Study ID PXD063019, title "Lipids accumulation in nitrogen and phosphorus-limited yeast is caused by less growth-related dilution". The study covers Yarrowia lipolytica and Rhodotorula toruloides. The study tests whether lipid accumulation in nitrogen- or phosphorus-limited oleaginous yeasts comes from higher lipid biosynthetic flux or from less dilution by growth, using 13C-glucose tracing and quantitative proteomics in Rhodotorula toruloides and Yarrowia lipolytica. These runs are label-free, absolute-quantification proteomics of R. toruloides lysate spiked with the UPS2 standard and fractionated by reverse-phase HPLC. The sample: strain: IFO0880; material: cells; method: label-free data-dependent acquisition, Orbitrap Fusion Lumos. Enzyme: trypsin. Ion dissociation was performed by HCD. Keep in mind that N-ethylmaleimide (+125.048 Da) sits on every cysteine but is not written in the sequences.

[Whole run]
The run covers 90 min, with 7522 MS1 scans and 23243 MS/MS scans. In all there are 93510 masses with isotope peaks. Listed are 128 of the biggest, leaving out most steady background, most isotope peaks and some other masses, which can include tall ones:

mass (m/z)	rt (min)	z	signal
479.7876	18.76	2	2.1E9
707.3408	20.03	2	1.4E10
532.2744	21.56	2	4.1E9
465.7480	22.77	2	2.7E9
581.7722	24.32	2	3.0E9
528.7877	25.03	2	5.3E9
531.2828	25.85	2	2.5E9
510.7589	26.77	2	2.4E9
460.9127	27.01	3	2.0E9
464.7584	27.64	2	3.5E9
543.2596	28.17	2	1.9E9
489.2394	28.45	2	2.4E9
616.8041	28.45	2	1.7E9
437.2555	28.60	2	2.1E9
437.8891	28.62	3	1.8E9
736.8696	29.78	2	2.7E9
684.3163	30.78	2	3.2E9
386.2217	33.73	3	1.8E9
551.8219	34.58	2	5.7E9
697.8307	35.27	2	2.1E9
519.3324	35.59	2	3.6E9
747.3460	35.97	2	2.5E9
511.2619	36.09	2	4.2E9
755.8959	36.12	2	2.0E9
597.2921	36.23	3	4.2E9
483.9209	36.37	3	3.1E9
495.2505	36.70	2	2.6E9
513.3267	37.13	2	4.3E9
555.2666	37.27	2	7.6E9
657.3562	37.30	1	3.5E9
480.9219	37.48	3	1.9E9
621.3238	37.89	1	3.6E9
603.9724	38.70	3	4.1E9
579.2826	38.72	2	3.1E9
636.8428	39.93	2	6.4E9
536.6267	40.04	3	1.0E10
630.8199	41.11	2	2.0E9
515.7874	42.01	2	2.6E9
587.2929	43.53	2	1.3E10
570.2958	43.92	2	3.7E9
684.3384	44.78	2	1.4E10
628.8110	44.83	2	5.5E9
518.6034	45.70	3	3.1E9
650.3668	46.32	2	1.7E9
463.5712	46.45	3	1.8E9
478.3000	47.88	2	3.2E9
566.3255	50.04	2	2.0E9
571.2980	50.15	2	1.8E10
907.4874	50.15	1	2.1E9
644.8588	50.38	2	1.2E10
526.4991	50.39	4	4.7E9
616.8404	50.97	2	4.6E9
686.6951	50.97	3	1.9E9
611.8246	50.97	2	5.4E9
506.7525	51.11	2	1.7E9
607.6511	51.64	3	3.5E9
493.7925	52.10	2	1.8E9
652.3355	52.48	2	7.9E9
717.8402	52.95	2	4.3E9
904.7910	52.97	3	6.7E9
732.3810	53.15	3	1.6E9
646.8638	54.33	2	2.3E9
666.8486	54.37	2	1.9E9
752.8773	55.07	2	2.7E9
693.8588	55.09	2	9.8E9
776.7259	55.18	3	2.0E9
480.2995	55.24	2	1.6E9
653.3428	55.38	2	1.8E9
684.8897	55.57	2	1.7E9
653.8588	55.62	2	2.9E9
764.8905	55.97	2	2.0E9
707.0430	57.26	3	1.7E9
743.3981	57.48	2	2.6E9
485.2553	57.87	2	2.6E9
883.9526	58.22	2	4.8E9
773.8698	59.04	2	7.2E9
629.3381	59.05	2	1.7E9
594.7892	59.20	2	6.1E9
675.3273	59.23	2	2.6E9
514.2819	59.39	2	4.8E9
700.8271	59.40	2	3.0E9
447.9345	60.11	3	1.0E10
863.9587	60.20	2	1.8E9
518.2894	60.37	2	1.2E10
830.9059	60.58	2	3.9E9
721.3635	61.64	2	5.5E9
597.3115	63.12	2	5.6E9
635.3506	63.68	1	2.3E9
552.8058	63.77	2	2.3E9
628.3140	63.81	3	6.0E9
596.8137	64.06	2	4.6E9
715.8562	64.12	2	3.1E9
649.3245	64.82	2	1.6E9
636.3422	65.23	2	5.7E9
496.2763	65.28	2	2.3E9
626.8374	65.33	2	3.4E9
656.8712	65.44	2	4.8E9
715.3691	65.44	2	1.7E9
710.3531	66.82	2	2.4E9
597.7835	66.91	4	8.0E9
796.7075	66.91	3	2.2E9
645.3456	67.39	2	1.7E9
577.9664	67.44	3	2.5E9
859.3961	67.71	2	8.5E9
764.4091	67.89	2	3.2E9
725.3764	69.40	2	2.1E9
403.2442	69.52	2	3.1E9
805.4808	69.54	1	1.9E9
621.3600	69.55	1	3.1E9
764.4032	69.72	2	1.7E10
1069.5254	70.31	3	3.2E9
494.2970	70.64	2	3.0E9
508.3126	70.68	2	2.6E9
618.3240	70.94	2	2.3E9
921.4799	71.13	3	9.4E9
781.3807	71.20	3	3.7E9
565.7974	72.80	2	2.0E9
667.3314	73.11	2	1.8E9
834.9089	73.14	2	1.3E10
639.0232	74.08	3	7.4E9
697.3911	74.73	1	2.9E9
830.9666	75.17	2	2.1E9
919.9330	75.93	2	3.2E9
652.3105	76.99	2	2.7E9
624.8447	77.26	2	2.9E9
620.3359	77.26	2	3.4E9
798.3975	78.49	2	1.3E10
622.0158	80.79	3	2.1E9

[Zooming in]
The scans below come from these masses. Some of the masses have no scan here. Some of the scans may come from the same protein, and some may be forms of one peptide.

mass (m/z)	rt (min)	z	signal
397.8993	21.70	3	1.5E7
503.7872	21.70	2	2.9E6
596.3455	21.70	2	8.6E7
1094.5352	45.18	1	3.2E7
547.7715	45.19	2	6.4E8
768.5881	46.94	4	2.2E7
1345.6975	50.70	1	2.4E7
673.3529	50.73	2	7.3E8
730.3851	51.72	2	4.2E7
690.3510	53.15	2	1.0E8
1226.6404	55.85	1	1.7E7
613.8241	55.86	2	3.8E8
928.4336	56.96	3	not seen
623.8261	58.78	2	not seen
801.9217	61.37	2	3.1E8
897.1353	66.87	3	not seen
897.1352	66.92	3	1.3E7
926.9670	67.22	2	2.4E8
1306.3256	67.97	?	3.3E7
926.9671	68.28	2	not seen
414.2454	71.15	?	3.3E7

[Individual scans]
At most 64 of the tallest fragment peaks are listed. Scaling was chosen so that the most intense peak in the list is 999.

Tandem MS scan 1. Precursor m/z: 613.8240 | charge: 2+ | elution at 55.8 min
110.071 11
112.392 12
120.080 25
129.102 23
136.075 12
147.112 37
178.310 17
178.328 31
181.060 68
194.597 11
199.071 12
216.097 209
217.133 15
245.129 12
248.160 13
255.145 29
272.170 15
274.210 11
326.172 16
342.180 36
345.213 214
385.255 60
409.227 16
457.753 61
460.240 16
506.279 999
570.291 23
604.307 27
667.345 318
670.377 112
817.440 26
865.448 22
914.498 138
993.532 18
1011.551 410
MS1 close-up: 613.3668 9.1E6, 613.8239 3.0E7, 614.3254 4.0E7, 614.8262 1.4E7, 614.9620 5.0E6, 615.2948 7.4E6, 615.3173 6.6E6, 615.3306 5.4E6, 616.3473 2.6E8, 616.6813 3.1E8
ID: SQPPFPIDPTK (prob. 0.99)
Ions assigned: [(120.080, "F immonium"), (129.102, "y1-H2O"), (147.112, "y1"), (199.071, "b2-NH3"), (216.097, "b2"), (217.133, "int. PF-CO"), (245.129, "int. PF"), (248.160, "y2"), (326.172, "int. PID"), (342.180, "int. PPF"), (345.213, "y3"), (409.227, "y7++"), (457.753, "y8++"), (460.240, "y4"), (506.279, "y9++"), (570.291, "int. PFPID"), (667.345, "int. PPFPID"), (670.377, "y6"), (817.440, "y7"), (914.498, "y8"), (993.532, "y9-H2O"), (1011.551, "y9")]

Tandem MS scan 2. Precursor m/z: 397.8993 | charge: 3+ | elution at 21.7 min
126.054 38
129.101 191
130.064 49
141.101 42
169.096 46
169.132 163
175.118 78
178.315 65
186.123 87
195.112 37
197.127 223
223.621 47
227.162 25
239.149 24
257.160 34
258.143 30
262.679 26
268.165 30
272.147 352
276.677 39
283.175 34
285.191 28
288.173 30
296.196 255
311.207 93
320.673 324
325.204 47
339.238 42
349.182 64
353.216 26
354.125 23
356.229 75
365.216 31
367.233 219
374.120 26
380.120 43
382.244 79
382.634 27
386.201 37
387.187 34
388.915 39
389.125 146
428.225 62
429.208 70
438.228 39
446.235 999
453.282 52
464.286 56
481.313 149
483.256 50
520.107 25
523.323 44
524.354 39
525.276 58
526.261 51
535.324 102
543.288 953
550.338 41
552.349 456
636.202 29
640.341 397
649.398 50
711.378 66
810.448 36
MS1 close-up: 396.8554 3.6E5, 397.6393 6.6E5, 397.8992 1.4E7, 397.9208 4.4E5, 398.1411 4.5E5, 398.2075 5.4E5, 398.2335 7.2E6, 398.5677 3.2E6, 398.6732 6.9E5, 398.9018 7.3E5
ID: GKPVVAPPPSSR (prob. 0.99)
Ions assigned: [(169.096, "b2-NH3"), (169.132, "int. PV-CO"), (175.118, "y1"), (186.123, "b2"), (195.112, "int. PP"), (197.127, "int. PV"), (223.621, "y4++"), (268.165, "b6-NH3++"), (272.147, "y5++"), (276.677, "b6++"), (283.175, "b3"), (296.196, "int. PVV"), (320.673, "y6++"), (325.204, "b7++"), (349.182, "y3"), (365.216, "b4-NH3"), (367.233, "int. PVVA"), (382.244, "b4"), (428.225, "y4-H2O"), (429.208, "y4-NH3"), (446.235, "y4"), (464.286, "b5-NH3"), (481.313, "b5"), (524.354, "a6"), (525.276, "y5-H2O"), (526.261, "y5-NH3"), (535.324, "b6-NH3"), (543.288, "y5"), (552.349, "b6"), (640.341, "y6"), (649.398, "b7"), (711.378, "y7"), (810.448, "y8")]

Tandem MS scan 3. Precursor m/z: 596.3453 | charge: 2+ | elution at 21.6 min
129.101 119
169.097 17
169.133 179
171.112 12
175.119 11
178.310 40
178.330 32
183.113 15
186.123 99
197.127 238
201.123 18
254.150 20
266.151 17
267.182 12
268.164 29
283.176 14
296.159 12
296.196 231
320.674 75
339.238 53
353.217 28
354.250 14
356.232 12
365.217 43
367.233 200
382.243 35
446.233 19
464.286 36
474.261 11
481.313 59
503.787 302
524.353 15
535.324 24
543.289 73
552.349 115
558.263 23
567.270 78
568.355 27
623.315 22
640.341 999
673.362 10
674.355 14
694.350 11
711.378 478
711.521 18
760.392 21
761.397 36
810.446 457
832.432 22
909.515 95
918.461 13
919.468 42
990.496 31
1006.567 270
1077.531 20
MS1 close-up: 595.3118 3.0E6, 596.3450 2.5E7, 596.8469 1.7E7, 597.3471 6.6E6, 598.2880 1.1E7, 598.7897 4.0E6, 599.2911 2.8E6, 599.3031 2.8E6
The same neutral mass as scan 2, in a different charge state and at about the same time. The peaks in common include that scan's b6, y1, y4, y5, y6, y6++, y7 and y8.
ID: GKPVVAPPPSSR (prob. 0.99)
Ions assigned: [(169.097, "b2-NH3"), (169.133, "int. PV-CO"), (171.112, "int. VA"), (175.119, "y1"), (186.123, "b2"), (197.127, "int. PV"), (266.151, "b3-NH3"), (268.164, "b6-NH3++"), (283.176, "b3"), (296.196, "int. PVV"), (320.674, "y6++"), (354.250, "a4"), (365.217, "b4-NH3"), (367.233, "int. PVVA"), (382.243, "b4"), (446.233, "y4"), (464.286, "b5-NH3"), (481.313, "b5"), (503.787, "y10++"), (524.353, "a6"), (535.324, "b6-NH3"), (543.289, "y5"), (552.349, "b6"), (623.315, "y6-NH3"), (640.341, "y6"), (694.350, "y7-NH3"), (711.378, "y7"), (810.446, "y8"), (909.515, "y9"), (1006.567, "y10")]

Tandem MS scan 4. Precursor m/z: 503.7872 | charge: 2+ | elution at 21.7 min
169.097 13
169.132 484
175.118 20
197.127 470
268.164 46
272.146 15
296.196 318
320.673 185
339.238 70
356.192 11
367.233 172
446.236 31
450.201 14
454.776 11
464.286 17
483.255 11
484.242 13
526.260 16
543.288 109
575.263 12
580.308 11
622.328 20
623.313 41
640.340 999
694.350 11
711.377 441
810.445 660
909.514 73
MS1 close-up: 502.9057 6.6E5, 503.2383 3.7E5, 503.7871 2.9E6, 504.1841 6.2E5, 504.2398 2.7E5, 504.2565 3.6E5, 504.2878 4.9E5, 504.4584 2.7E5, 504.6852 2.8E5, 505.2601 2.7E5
Against scan 3, the neutral mass is about 185.12 Da lighter. Shared peaks include that scan's y1, y4, y5, y6, y6++, y7, y8 and y9. Moved by the same mass: that scan's b4 to 197.127 (b2 here), b5 to 296.196 (b3 here), b6 to 367.233 (b4 here).
ID: PVVAPPPSSR (prob. 0.99)
Ions assigned: [(169.097, "int. AP"), (169.132, "a2"), (175.118, "y1"), (197.127, "b2"), (268.164, "int. VAP"), (272.146, "y5++"), (296.196, "b3"), (320.673, "y6++"), (339.238, "a4"), (356.192, "y7++"), (367.233, "b4"), (446.236, "y4"), (464.286, "b5"), (526.260, "y5-NH3"), (543.288, "y5"), (622.328, "y6-H2O"), (623.313, "y6-NH3"), (640.340, "y6"), (694.350, "y7-NH3"), (711.377, "y7"), (810.445, "y8"), (909.514, "y9")]

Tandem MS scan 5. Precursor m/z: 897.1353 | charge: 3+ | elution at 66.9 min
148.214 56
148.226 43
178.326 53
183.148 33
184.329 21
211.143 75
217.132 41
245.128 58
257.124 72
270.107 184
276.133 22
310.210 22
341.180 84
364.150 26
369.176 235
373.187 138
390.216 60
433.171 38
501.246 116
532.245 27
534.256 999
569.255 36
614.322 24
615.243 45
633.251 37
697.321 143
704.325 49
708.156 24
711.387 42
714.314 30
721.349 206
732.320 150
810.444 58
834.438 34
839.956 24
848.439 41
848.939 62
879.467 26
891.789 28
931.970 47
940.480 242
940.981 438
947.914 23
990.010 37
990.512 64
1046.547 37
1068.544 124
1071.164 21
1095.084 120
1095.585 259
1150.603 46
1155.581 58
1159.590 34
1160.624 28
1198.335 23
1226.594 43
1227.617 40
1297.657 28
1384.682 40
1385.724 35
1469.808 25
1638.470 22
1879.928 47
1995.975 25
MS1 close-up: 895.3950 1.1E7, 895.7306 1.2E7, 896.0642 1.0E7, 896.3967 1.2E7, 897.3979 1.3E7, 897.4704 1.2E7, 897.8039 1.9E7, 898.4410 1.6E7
ID: PFQQPLVPSPTLSAASPHLPSSSTSR (prob. 0.99)
Ions assigned: [(217.132, "a2"), (245.128, "b2"), (310.210, "int. PLV"), (373.187, "b3"), (501.246, "b4"), (704.325, "y7-NH3"), (711.387, "b6"), (721.349, "y7"), (810.444, "b7"), (834.438, "y8"), (848.439, "y17++"), (848.939, "y17++ iso1"), (931.970, "y19-NH3++"), (940.480, "y19++"), (940.981, "y19++ iso1"), (990.010, "y20++"), (990.512, "y20++ iso1"), (1046.547, "y21++"), (1068.544, "y10"), (1095.084, "y22++"), (1095.585, "y22++ iso1"), (1150.603, "y23-NH3++"), (1155.581, "y11"), (1226.594, "y12"), (1297.657, "y13"), (1384.682, "y14"), (1879.928, "y19")]

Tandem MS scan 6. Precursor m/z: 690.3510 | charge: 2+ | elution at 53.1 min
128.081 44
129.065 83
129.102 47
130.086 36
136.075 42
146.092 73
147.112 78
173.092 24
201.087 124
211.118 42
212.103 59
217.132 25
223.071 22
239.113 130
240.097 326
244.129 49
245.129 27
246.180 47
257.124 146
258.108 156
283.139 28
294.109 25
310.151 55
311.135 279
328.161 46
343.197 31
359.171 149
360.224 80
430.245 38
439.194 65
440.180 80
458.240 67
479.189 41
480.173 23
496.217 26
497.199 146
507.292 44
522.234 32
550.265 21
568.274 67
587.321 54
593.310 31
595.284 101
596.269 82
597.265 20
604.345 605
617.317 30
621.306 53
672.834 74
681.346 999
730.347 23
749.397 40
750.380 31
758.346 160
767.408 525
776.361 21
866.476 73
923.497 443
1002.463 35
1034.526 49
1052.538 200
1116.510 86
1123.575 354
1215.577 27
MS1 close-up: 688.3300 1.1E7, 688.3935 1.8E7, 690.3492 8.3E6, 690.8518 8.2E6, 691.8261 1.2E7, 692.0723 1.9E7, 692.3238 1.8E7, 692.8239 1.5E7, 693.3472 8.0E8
ID: QQAEGVYPFNVK (prob. 0.99)
Ions assigned: [(129.102, "y1-H2O"), (130.086, "y1-NH3"), (136.075, "Y immonium"), (147.112, "y1"), (173.092, "int. AE-CO"), (201.087, "int. AE"), (217.132, "int. PF-CO"), (239.113, "b2-H2O"), (240.097, "b2-NH3"), (245.129, "int. PF"), (246.180, "y2"), (257.124, "b2"), (258.108, "int. AEG"), (310.151, "b3-H2O"), (311.135, "b3-NH3"), (328.161, "b3"), (343.197, "y3-NH3"), (359.171, "int. PFN"), (360.224, "y3"), (439.194, "b4-H2O"), (440.180, "b4-NH3"), (458.240, "int. PFNV"), (496.217, "b5-H2O"), (497.199, "b5-NH3"), (507.292, "y4"), (522.234, "int. YPFN"), (587.321, "y5-NH3"), (595.284, "b6-H2O"), (596.269, "b6-NH3"), (604.345, "y5"), (617.317, "y11-H2O++"), (681.346, "p-H2O++"), (750.380, "y6-NH3"), (758.346, "b7-H2O"), (767.408, "y6"), (776.361, "b7"), (866.476, "y7"), (923.497, "y8"), (1002.463, "b9-H2O"), (1034.526, "y9-H2O"), (1052.538, "y9"), (1116.510, "b10-H2O"), (1123.575, "y10"), (1215.577, "b11-H2O")]

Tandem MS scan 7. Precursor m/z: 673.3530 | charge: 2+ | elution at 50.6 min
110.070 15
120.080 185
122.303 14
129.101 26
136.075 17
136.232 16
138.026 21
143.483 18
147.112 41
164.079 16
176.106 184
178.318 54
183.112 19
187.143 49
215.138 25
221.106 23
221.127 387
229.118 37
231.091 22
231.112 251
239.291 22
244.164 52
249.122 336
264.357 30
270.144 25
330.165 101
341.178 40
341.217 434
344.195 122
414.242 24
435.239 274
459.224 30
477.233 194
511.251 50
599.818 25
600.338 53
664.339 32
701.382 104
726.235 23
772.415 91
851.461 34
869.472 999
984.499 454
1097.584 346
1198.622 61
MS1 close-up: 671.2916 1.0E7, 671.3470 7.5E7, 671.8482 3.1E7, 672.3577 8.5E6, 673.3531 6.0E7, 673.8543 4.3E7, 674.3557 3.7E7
ID: FTLDPATASTPPK (prob. 0.99)
Ions assigned: [(120.080, "F immonium"), (129.101, "y1-H2O"), (147.112, "y1"), (187.143, "int. TL-CO"), (215.138, "int. TL"), (221.127, "a2"), (229.118, "int. LD"), (231.112, "b2-H2O"), (244.164, "y2"), (249.122, "b2"), (270.144, "int. PAT"), (330.165, "int. TLD"), (341.217, "y3"), (344.195, "b3-H2O"), (435.239, "y9++"), (459.224, "b4-H2O"), (477.233, "b4"), (599.818, "y12++"), (600.338, "y6"), (664.339, "p-H2O++"), (701.382, "y7"), (772.415, "y8"), (851.461, "y9-H2O"), (869.472, "y9"), (984.499, "y10"), (1097.584, "y11"), (1198.622, "y12")]

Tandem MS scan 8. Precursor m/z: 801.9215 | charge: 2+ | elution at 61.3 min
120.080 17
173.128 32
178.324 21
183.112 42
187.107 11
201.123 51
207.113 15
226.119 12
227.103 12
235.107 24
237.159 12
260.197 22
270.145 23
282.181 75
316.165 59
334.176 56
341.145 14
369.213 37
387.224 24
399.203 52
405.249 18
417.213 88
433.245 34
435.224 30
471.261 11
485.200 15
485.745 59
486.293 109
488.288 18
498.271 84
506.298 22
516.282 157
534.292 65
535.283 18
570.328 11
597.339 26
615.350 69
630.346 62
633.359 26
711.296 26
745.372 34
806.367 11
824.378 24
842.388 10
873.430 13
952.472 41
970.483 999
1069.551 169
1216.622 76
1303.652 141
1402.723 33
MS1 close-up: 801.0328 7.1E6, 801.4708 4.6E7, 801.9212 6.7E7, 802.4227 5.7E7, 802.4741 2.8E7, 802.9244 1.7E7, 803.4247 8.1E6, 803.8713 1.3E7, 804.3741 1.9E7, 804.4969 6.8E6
ID: VTVSFVPQDGSPELK (prob. 0.99)
Ions assigned: [(120.080, "F immonium"), (173.128, "a2"), (183.112, "b2-H2O"), (187.107, "int. VS"), (201.123, "b2"), (207.113, "int. SF-CO"), (226.119, "int. PQ"), (227.103, "int. PE"), (235.107, "int. SF"), (260.197, "y2"), (282.181, "b3-H2O"), (316.165, "int. VSF-H2O"), (334.176, "int. VSF"), (341.145, "int. PQD"), (369.213, "b4-H2O"), (387.224, "b4"), (433.245, "int. VSFV"), (435.224, "int. TVSF"), (485.200, "int. PQDGS"), (485.745, "y9++"), (486.293, "y4"), (506.298, "a5"), (516.282, "b5-H2O"), (534.292, "b5"), (535.283, "y10++"), (615.350, "b6-H2O"), (630.346, "y6"), (633.359, "b6"), (745.372, "y7"), (873.430, "y8"), (952.472, "y9-H2O"), (970.483, "y9"), (1069.551, "y10"), (1216.622, "y11"), (1303.652, "y12"), (1402.723, "y13")]

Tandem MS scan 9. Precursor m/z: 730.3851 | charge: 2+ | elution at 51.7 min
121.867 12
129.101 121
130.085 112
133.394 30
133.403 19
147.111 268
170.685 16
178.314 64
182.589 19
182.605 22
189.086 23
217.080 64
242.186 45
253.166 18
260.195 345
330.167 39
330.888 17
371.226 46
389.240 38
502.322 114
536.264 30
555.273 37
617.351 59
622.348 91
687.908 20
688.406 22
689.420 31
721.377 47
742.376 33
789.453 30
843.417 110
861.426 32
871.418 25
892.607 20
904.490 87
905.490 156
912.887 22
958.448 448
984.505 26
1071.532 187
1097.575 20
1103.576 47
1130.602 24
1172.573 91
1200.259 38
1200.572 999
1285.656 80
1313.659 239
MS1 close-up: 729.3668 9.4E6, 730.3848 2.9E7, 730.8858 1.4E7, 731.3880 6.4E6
ID: SEILREDDLEIK (prob. 0.99)
Ions assigned: [(129.101, "y1-H2O"), (130.085, "y1-NH3"), (147.111, "y1"), (189.086, "a2"), (217.080, "b2"), (242.186, "y2-H2O"), (260.195, "y2"), (330.167, "b3"), (371.226, "y3-H2O"), (389.240, "y3"), (502.322, "y4"), (536.264, "b9++"), (617.351, "y5"), (622.348, "y10++"), (721.377, "p-H2O++"), (843.417, "b7"), (861.426, "y7"), (958.448, "b8"), (1071.532, "b9"), (1130.602, "y9"), (1172.573, "a10"), (1200.572, "b10"), (1285.656, "a11"), (1313.659, "b11")]

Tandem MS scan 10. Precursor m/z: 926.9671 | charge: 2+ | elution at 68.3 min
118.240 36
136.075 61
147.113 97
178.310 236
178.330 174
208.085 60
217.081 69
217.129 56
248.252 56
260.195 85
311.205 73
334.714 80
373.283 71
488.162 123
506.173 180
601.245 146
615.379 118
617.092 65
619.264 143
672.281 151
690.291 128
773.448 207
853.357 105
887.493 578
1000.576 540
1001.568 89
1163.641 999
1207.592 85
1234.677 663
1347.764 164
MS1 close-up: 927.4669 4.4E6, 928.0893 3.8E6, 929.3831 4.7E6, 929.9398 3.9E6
ID: TDSSDLAYINSAGNAIIK (prob. 0.99)
Ions assigned: [(136.075, "Y immonium"), (147.113, "y1"), (217.081, "b2"), (260.195, "y2"), (373.283, "y3"), (488.162, "b5-H2O"), (506.173, "b5"), (601.245, "b6-H2O"), (615.379, "y6"), (619.264, "b6"), (672.281, "b7-H2O"), (690.291, "b7"), (773.448, "y8"), (853.357, "b8"), (887.493, "y9"), (1000.576, "y10"), (1163.641, "y11"), (1234.677, "y12"), (1347.764, "y13")]

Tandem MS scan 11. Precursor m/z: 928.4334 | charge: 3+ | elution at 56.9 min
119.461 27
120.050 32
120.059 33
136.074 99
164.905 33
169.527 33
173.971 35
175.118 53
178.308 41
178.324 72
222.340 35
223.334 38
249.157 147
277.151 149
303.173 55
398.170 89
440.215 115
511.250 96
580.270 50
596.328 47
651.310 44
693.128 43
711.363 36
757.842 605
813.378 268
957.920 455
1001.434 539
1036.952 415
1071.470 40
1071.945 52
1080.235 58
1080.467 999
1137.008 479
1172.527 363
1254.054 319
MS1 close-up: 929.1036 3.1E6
ID: IYYALSASPTSDPARGEEQEWEQR (prob. 0.90)
Ions assigned: [(136.074, "Y immonium"), (175.118, "y1"), (249.157, "a2"), (277.151, "b2"), (303.173, "y2"), (440.215, "b3"), (511.250, "b4"), (711.363, "b6"), (757.842, "y12++"), (957.920, "y16++"), (1001.434, "y17++"), (1036.952, "y18++"), (1071.470, "y19-H2O++"), (1071.945, "y19-NH3++"), (1080.467, "y19++"), (1137.008, "y20++"), (1172.527, "y21++"), (1254.054, "y22++")]

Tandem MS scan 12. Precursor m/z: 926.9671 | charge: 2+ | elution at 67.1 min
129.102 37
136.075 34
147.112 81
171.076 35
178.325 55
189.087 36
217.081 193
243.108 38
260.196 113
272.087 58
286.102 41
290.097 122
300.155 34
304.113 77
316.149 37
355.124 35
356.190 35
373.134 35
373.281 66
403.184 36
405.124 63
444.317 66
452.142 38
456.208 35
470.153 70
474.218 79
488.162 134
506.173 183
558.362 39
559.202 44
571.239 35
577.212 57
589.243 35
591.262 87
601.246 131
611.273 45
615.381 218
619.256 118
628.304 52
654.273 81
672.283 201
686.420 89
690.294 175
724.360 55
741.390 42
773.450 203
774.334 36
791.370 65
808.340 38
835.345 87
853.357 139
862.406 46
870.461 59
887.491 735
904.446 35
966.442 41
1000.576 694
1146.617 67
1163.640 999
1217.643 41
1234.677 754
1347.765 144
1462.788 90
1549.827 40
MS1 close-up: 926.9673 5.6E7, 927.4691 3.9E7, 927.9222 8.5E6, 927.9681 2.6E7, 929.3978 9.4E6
The same precursor as scan 10. Shared peaks include that scan's y3, y6, y8, y9, y10, y11, y12 and y13.
ID: TDSSDLAYINSAGNAIIK (prob. 0.99)
Ions assigned: [(129.102, "y1-H2O"), (136.075, "Y immonium"), (147.112, "y1"), (189.087, "a2"), (217.081, "b2"), (243.108, "int. AGN"), (260.196, "y2"), (272.087, "int. DSS-H2O"), (286.102, "b3-H2O"), (290.097, "int. DSS"), (300.155, "int. DLA"), (304.113, "b3"), (316.149, "int. SDL"), (356.190, "int. GNAI"), (373.134, "b4-H2O"), (373.281, "y3"), (403.184, "int. SSDL"), (405.124, "int. DSSD"), (444.317, "y4"), (488.162, "b5-H2O"), (506.173, "b5"), (558.362, "y5"), (591.262, "a6"), (601.246, "b6-H2O"), (615.381, "y6"), (619.256, "b6"), (672.283, "b7-H2O"), (686.420, "y7"), (690.294, "b7"), (773.450, "y8"), (835.345, "b8-H2O"), (853.357, "b8"), (870.461, "y9-NH3"), (887.491, "y9"), (966.442, "b9"), (1000.576, "y10"), (1146.617, "y11-NH3"), (1163.640, "y11"), (1217.643, "y12-NH3"), (1234.677, "y12"), (1347.765, "y13"), (1462.788, "y14"), (1549.827, "y15")]

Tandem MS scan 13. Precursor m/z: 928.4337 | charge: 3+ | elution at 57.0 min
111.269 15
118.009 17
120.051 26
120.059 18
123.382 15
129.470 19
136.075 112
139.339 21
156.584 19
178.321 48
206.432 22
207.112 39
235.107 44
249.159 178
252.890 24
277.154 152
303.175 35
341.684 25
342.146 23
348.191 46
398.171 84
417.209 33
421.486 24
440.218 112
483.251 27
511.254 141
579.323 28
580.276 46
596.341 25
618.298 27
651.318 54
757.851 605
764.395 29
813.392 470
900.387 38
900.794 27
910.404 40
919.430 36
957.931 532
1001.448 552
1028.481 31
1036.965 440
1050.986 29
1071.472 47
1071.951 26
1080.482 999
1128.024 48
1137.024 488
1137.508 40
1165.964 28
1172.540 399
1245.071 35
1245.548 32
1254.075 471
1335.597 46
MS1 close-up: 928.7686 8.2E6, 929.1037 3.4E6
Same precursor as scan 11 and at about the same time. The peaks in common include scan 11's y12++, y16++, y17++, y18++, y19++, y20++, y21++ and y22++.
ID: IYYALSASPTSDPARGEEQEWEQR (prob. 0.90)
Ions assigned: [(136.075, "Y immonium"), (207.112, "int. YA-CO"), (235.107, "int. YA"), (249.159, "a2"), (277.154, "b2"), (303.175, "y2"), (348.191, "int. YAL"), (398.171, "int. YYA"), (440.218, "b3"), (511.254, "b4"), (618.298, "y4"), (757.851, "y12++"), (764.395, "b7-H2O"), (957.931, "y16++"), (1001.448, "y17++"), (1036.965, "y18++"), (1071.472, "y19-H2O++"), (1080.482, "y19++"), (1128.024, "y20-H2O++"), (1137.024, "y20++"), (1172.540, "y21++"), (1245.071, "y22-H2O++"), (1254.075, "y22++"), (1335.597, "y23++")]

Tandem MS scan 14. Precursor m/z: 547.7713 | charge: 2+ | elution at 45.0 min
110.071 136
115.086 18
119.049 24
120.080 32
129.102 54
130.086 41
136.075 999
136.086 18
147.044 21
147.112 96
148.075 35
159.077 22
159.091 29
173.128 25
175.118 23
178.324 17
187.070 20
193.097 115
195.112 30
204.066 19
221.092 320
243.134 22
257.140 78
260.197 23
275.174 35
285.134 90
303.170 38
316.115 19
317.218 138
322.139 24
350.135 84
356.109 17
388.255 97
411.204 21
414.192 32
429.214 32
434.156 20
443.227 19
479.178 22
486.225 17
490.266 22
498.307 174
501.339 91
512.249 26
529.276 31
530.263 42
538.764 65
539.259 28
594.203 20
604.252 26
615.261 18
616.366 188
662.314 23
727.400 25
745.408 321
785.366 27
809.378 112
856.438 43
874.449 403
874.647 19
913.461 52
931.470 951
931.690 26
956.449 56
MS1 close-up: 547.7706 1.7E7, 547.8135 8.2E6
ID: YGEEDLAGLK (prob. 0.99)
Ions assigned: [(129.102, "y1-H2O"), (130.086, "y1-NH3"), (136.075, "Y immonium"), (147.112, "y1"), (159.077, "int. GE-CO"), (187.070, "int. GE"), (193.097, "a2"), (221.092, "b2"), (260.197, "y2"), (316.115, "int. GEE"), (317.218, "y3"), (322.139, "a3"), (350.135, "b3"), (388.255, "y4"), (429.214, "y8-NH3++"), (479.178, "b4"), (501.339, "y5"), (538.764, "p-H2O++"), (539.259, "p-NH3++"), (594.203, "b5"), (616.366, "y6"), (727.400, "y7-H2O"), (745.408, "y7"), (856.438, "y8-H2O"), (874.449, "y8"), (913.461, "y9-H2O"), (931.470, "y9")]

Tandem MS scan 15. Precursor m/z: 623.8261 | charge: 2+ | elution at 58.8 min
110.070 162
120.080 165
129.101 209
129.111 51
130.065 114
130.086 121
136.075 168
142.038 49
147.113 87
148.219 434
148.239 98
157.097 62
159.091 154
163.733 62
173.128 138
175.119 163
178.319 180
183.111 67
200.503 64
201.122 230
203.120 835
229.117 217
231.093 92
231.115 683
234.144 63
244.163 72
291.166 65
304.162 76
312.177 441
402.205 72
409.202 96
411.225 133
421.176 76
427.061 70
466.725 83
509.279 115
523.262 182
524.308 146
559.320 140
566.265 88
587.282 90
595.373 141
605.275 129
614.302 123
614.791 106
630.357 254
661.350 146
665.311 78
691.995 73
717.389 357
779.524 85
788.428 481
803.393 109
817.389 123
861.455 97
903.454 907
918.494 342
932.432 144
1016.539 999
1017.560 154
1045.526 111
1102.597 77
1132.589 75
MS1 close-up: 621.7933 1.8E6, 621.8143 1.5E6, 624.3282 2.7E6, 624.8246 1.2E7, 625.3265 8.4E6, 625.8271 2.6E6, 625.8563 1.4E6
ID: MVIDASAALEAR (prob. 0.99)
Ions assigned: [(175.119, "y1"), (201.122, "int. ID-CO"), (203.120, "a2"), (229.117, "int. ID"), (231.115, "b2"), (559.320, "y5"), (630.357, "y6"), (717.389, "y7"), (788.428, "y8"), (903.454, "y9"), (1016.539, "y10")]

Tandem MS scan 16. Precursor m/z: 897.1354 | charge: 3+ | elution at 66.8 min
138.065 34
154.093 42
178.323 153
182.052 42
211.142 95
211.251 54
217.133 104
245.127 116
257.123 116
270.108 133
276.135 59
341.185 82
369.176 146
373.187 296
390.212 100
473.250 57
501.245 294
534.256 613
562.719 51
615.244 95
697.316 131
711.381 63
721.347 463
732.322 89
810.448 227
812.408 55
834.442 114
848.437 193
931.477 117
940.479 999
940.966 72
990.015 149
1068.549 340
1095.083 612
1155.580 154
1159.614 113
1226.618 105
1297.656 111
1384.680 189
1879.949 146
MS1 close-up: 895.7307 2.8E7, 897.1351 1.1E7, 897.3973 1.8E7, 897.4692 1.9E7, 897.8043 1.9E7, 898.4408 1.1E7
The same precursor as scan 5 and at about the same time. Shared peaks include scan 5's y12, y13, y14, y17++, y19, y19++, y20++ and y22++.
ID: PFQQPLVPSPTLSAASPHLPSSSTSR (prob. 0.99)
Ions assigned: [(211.142, "int. PL"), (217.133, "a2"), (245.127, "b2"), (257.123, "int. QQ"), (276.135, "int. FQ"), (373.187, "b3"), (473.250, "a4"), (501.245, "b4"), (711.381, "b6"), (721.347, "y7"), (810.448, "b7"), (834.442, "y8"), (848.437, "y17++"), (931.477, "y19-H2O++"), (940.479, "y19++"), (990.015, "y20++"), (1068.549, "y10"), (1095.083, "y22++"), (1155.580, "y11"), (1226.618, "y12"), (1297.656, "y13"), (1384.680, "y14"), (1879.949, "y19")]

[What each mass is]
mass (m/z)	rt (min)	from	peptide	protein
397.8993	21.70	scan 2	GKPVVAPPPSSR	SART-1 protein (A0A0K3CVB0)
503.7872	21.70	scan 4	PVVAPPPSSR	SART-1 protein (A0A0K3CVB0)
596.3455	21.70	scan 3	GKPVVAPPPSSR	SART-1 protein (A0A0K3CVB0)
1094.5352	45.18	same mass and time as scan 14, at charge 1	YGEEDLAGLK	SART-1 protein (A0A0K3CVB0)
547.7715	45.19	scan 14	YGEEDLAGLK	SART-1 protein (A0A0K3CVB0)
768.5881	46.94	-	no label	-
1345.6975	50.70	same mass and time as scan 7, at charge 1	FTLDPATASTPPK	Arginine biosynthesis bifunctional protein ArgJ, mitochondrial (A0A0K3CIE7)
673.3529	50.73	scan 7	FTLDPATASTPPK	Arginine biosynthesis bifunctional protein ArgJ, mitochondrial (A0A0K3CIE7)
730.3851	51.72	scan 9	SEILREDDLEIK	Arginine biosynthesis bifunctional protein ArgJ, mitochondrial (A0A0K3CIE7)
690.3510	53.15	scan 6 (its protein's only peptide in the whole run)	QQAEGVYPFNVK	Protein arginine methyltransferase NDUFAF7 (A0A0K3C3Q9) (rests on one peptide)
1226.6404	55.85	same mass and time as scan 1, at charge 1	SQPPFPIDPTK	Arginine biosynthesis bifunctional protein ArgJ, mitochondrial (A0A0K3CIE7)
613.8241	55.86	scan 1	SQPPFPIDPTK	Arginine biosynthesis bifunctional protein ArgJ, mitochondrial (A0A0K3CIE7)
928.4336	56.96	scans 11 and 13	IYYALSASPTSDPARGEEQEWEQR	Serine/arginine repetitive matrix protein 2 (A0A0K3CH58)
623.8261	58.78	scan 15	MVIDASAALEAR	Serine/arginine repetitive matrix protein 2 (A0A0K3CH58)
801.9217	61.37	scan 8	VTVSFVPQDGSPELK	Arginine biosynthesis bifunctional protein ArgJ, mitochondrial (A0A0K3CIE7)
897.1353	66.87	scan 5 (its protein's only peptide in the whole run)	PFQQPLVPSPTLSAASPHLPSSSTSR	RHTO0S20e00804g1_1 (A0A061BFI8) (rests on one peptide)
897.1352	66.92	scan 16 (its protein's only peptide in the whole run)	PFQQPLVPSPTLSAASPHLPSSSTSR	RHTO0S20e00804g1_1 (A0A061BFI8) (rests on one peptide)
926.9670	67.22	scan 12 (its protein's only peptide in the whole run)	TDSSDLAYINSAGNAIIK	BY PROTMAP: gi|472583892|gb|EMS21508.1| glycoside hydrolase family 16 protein [Rhodosporidium toruloides NP11] gi|647400473|emb|CDR45966.1| RHTO0S11e06788g1_1 [Rhodosporidium toruloides] (A0A0K3CR55) (rests on one peptide)
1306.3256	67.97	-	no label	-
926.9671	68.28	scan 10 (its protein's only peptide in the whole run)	TDSSDLAYINSAGNAIIK	BY PROTMAP: gi|472583892|gb|EMS21508.1| glycoside hydrolase family 16 protein [Rhodosporidium toruloides NP11] gi|647400473|emb|CDR45966.1| RHTO0S11e06788g1_1 [Rhodosporidium toruloides] (A0A0K3CR55) (rests on one peptide)
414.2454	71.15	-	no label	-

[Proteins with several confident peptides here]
- Scans 1, 7, 8 and 9: 4 peptides of Arginine biosynthesis bifunctional protein ArgJ, mitochondrial (FGENESH: predicted gene_8.449, A0A0K3CIE7). These scans cover residues 69-81, 416-441 and 457-468 of its 663 residues.
- Scans 2, 3, 4 and 14: 3 peptides of SART-1 protein (FGENESH: predicted gene_16.133, A0A0K3CVB0). These scans cover residues 154-163 and 785-796 of its 893 residues.
- Scans 11, 13 and 15: 2 peptides of Serine/arginine repetitive matrix protein 2 (FGENESH: predicted gene_7.178, A0A0K3CH58). These scans cover residues 291-314 and 565-576 of its 626 residues.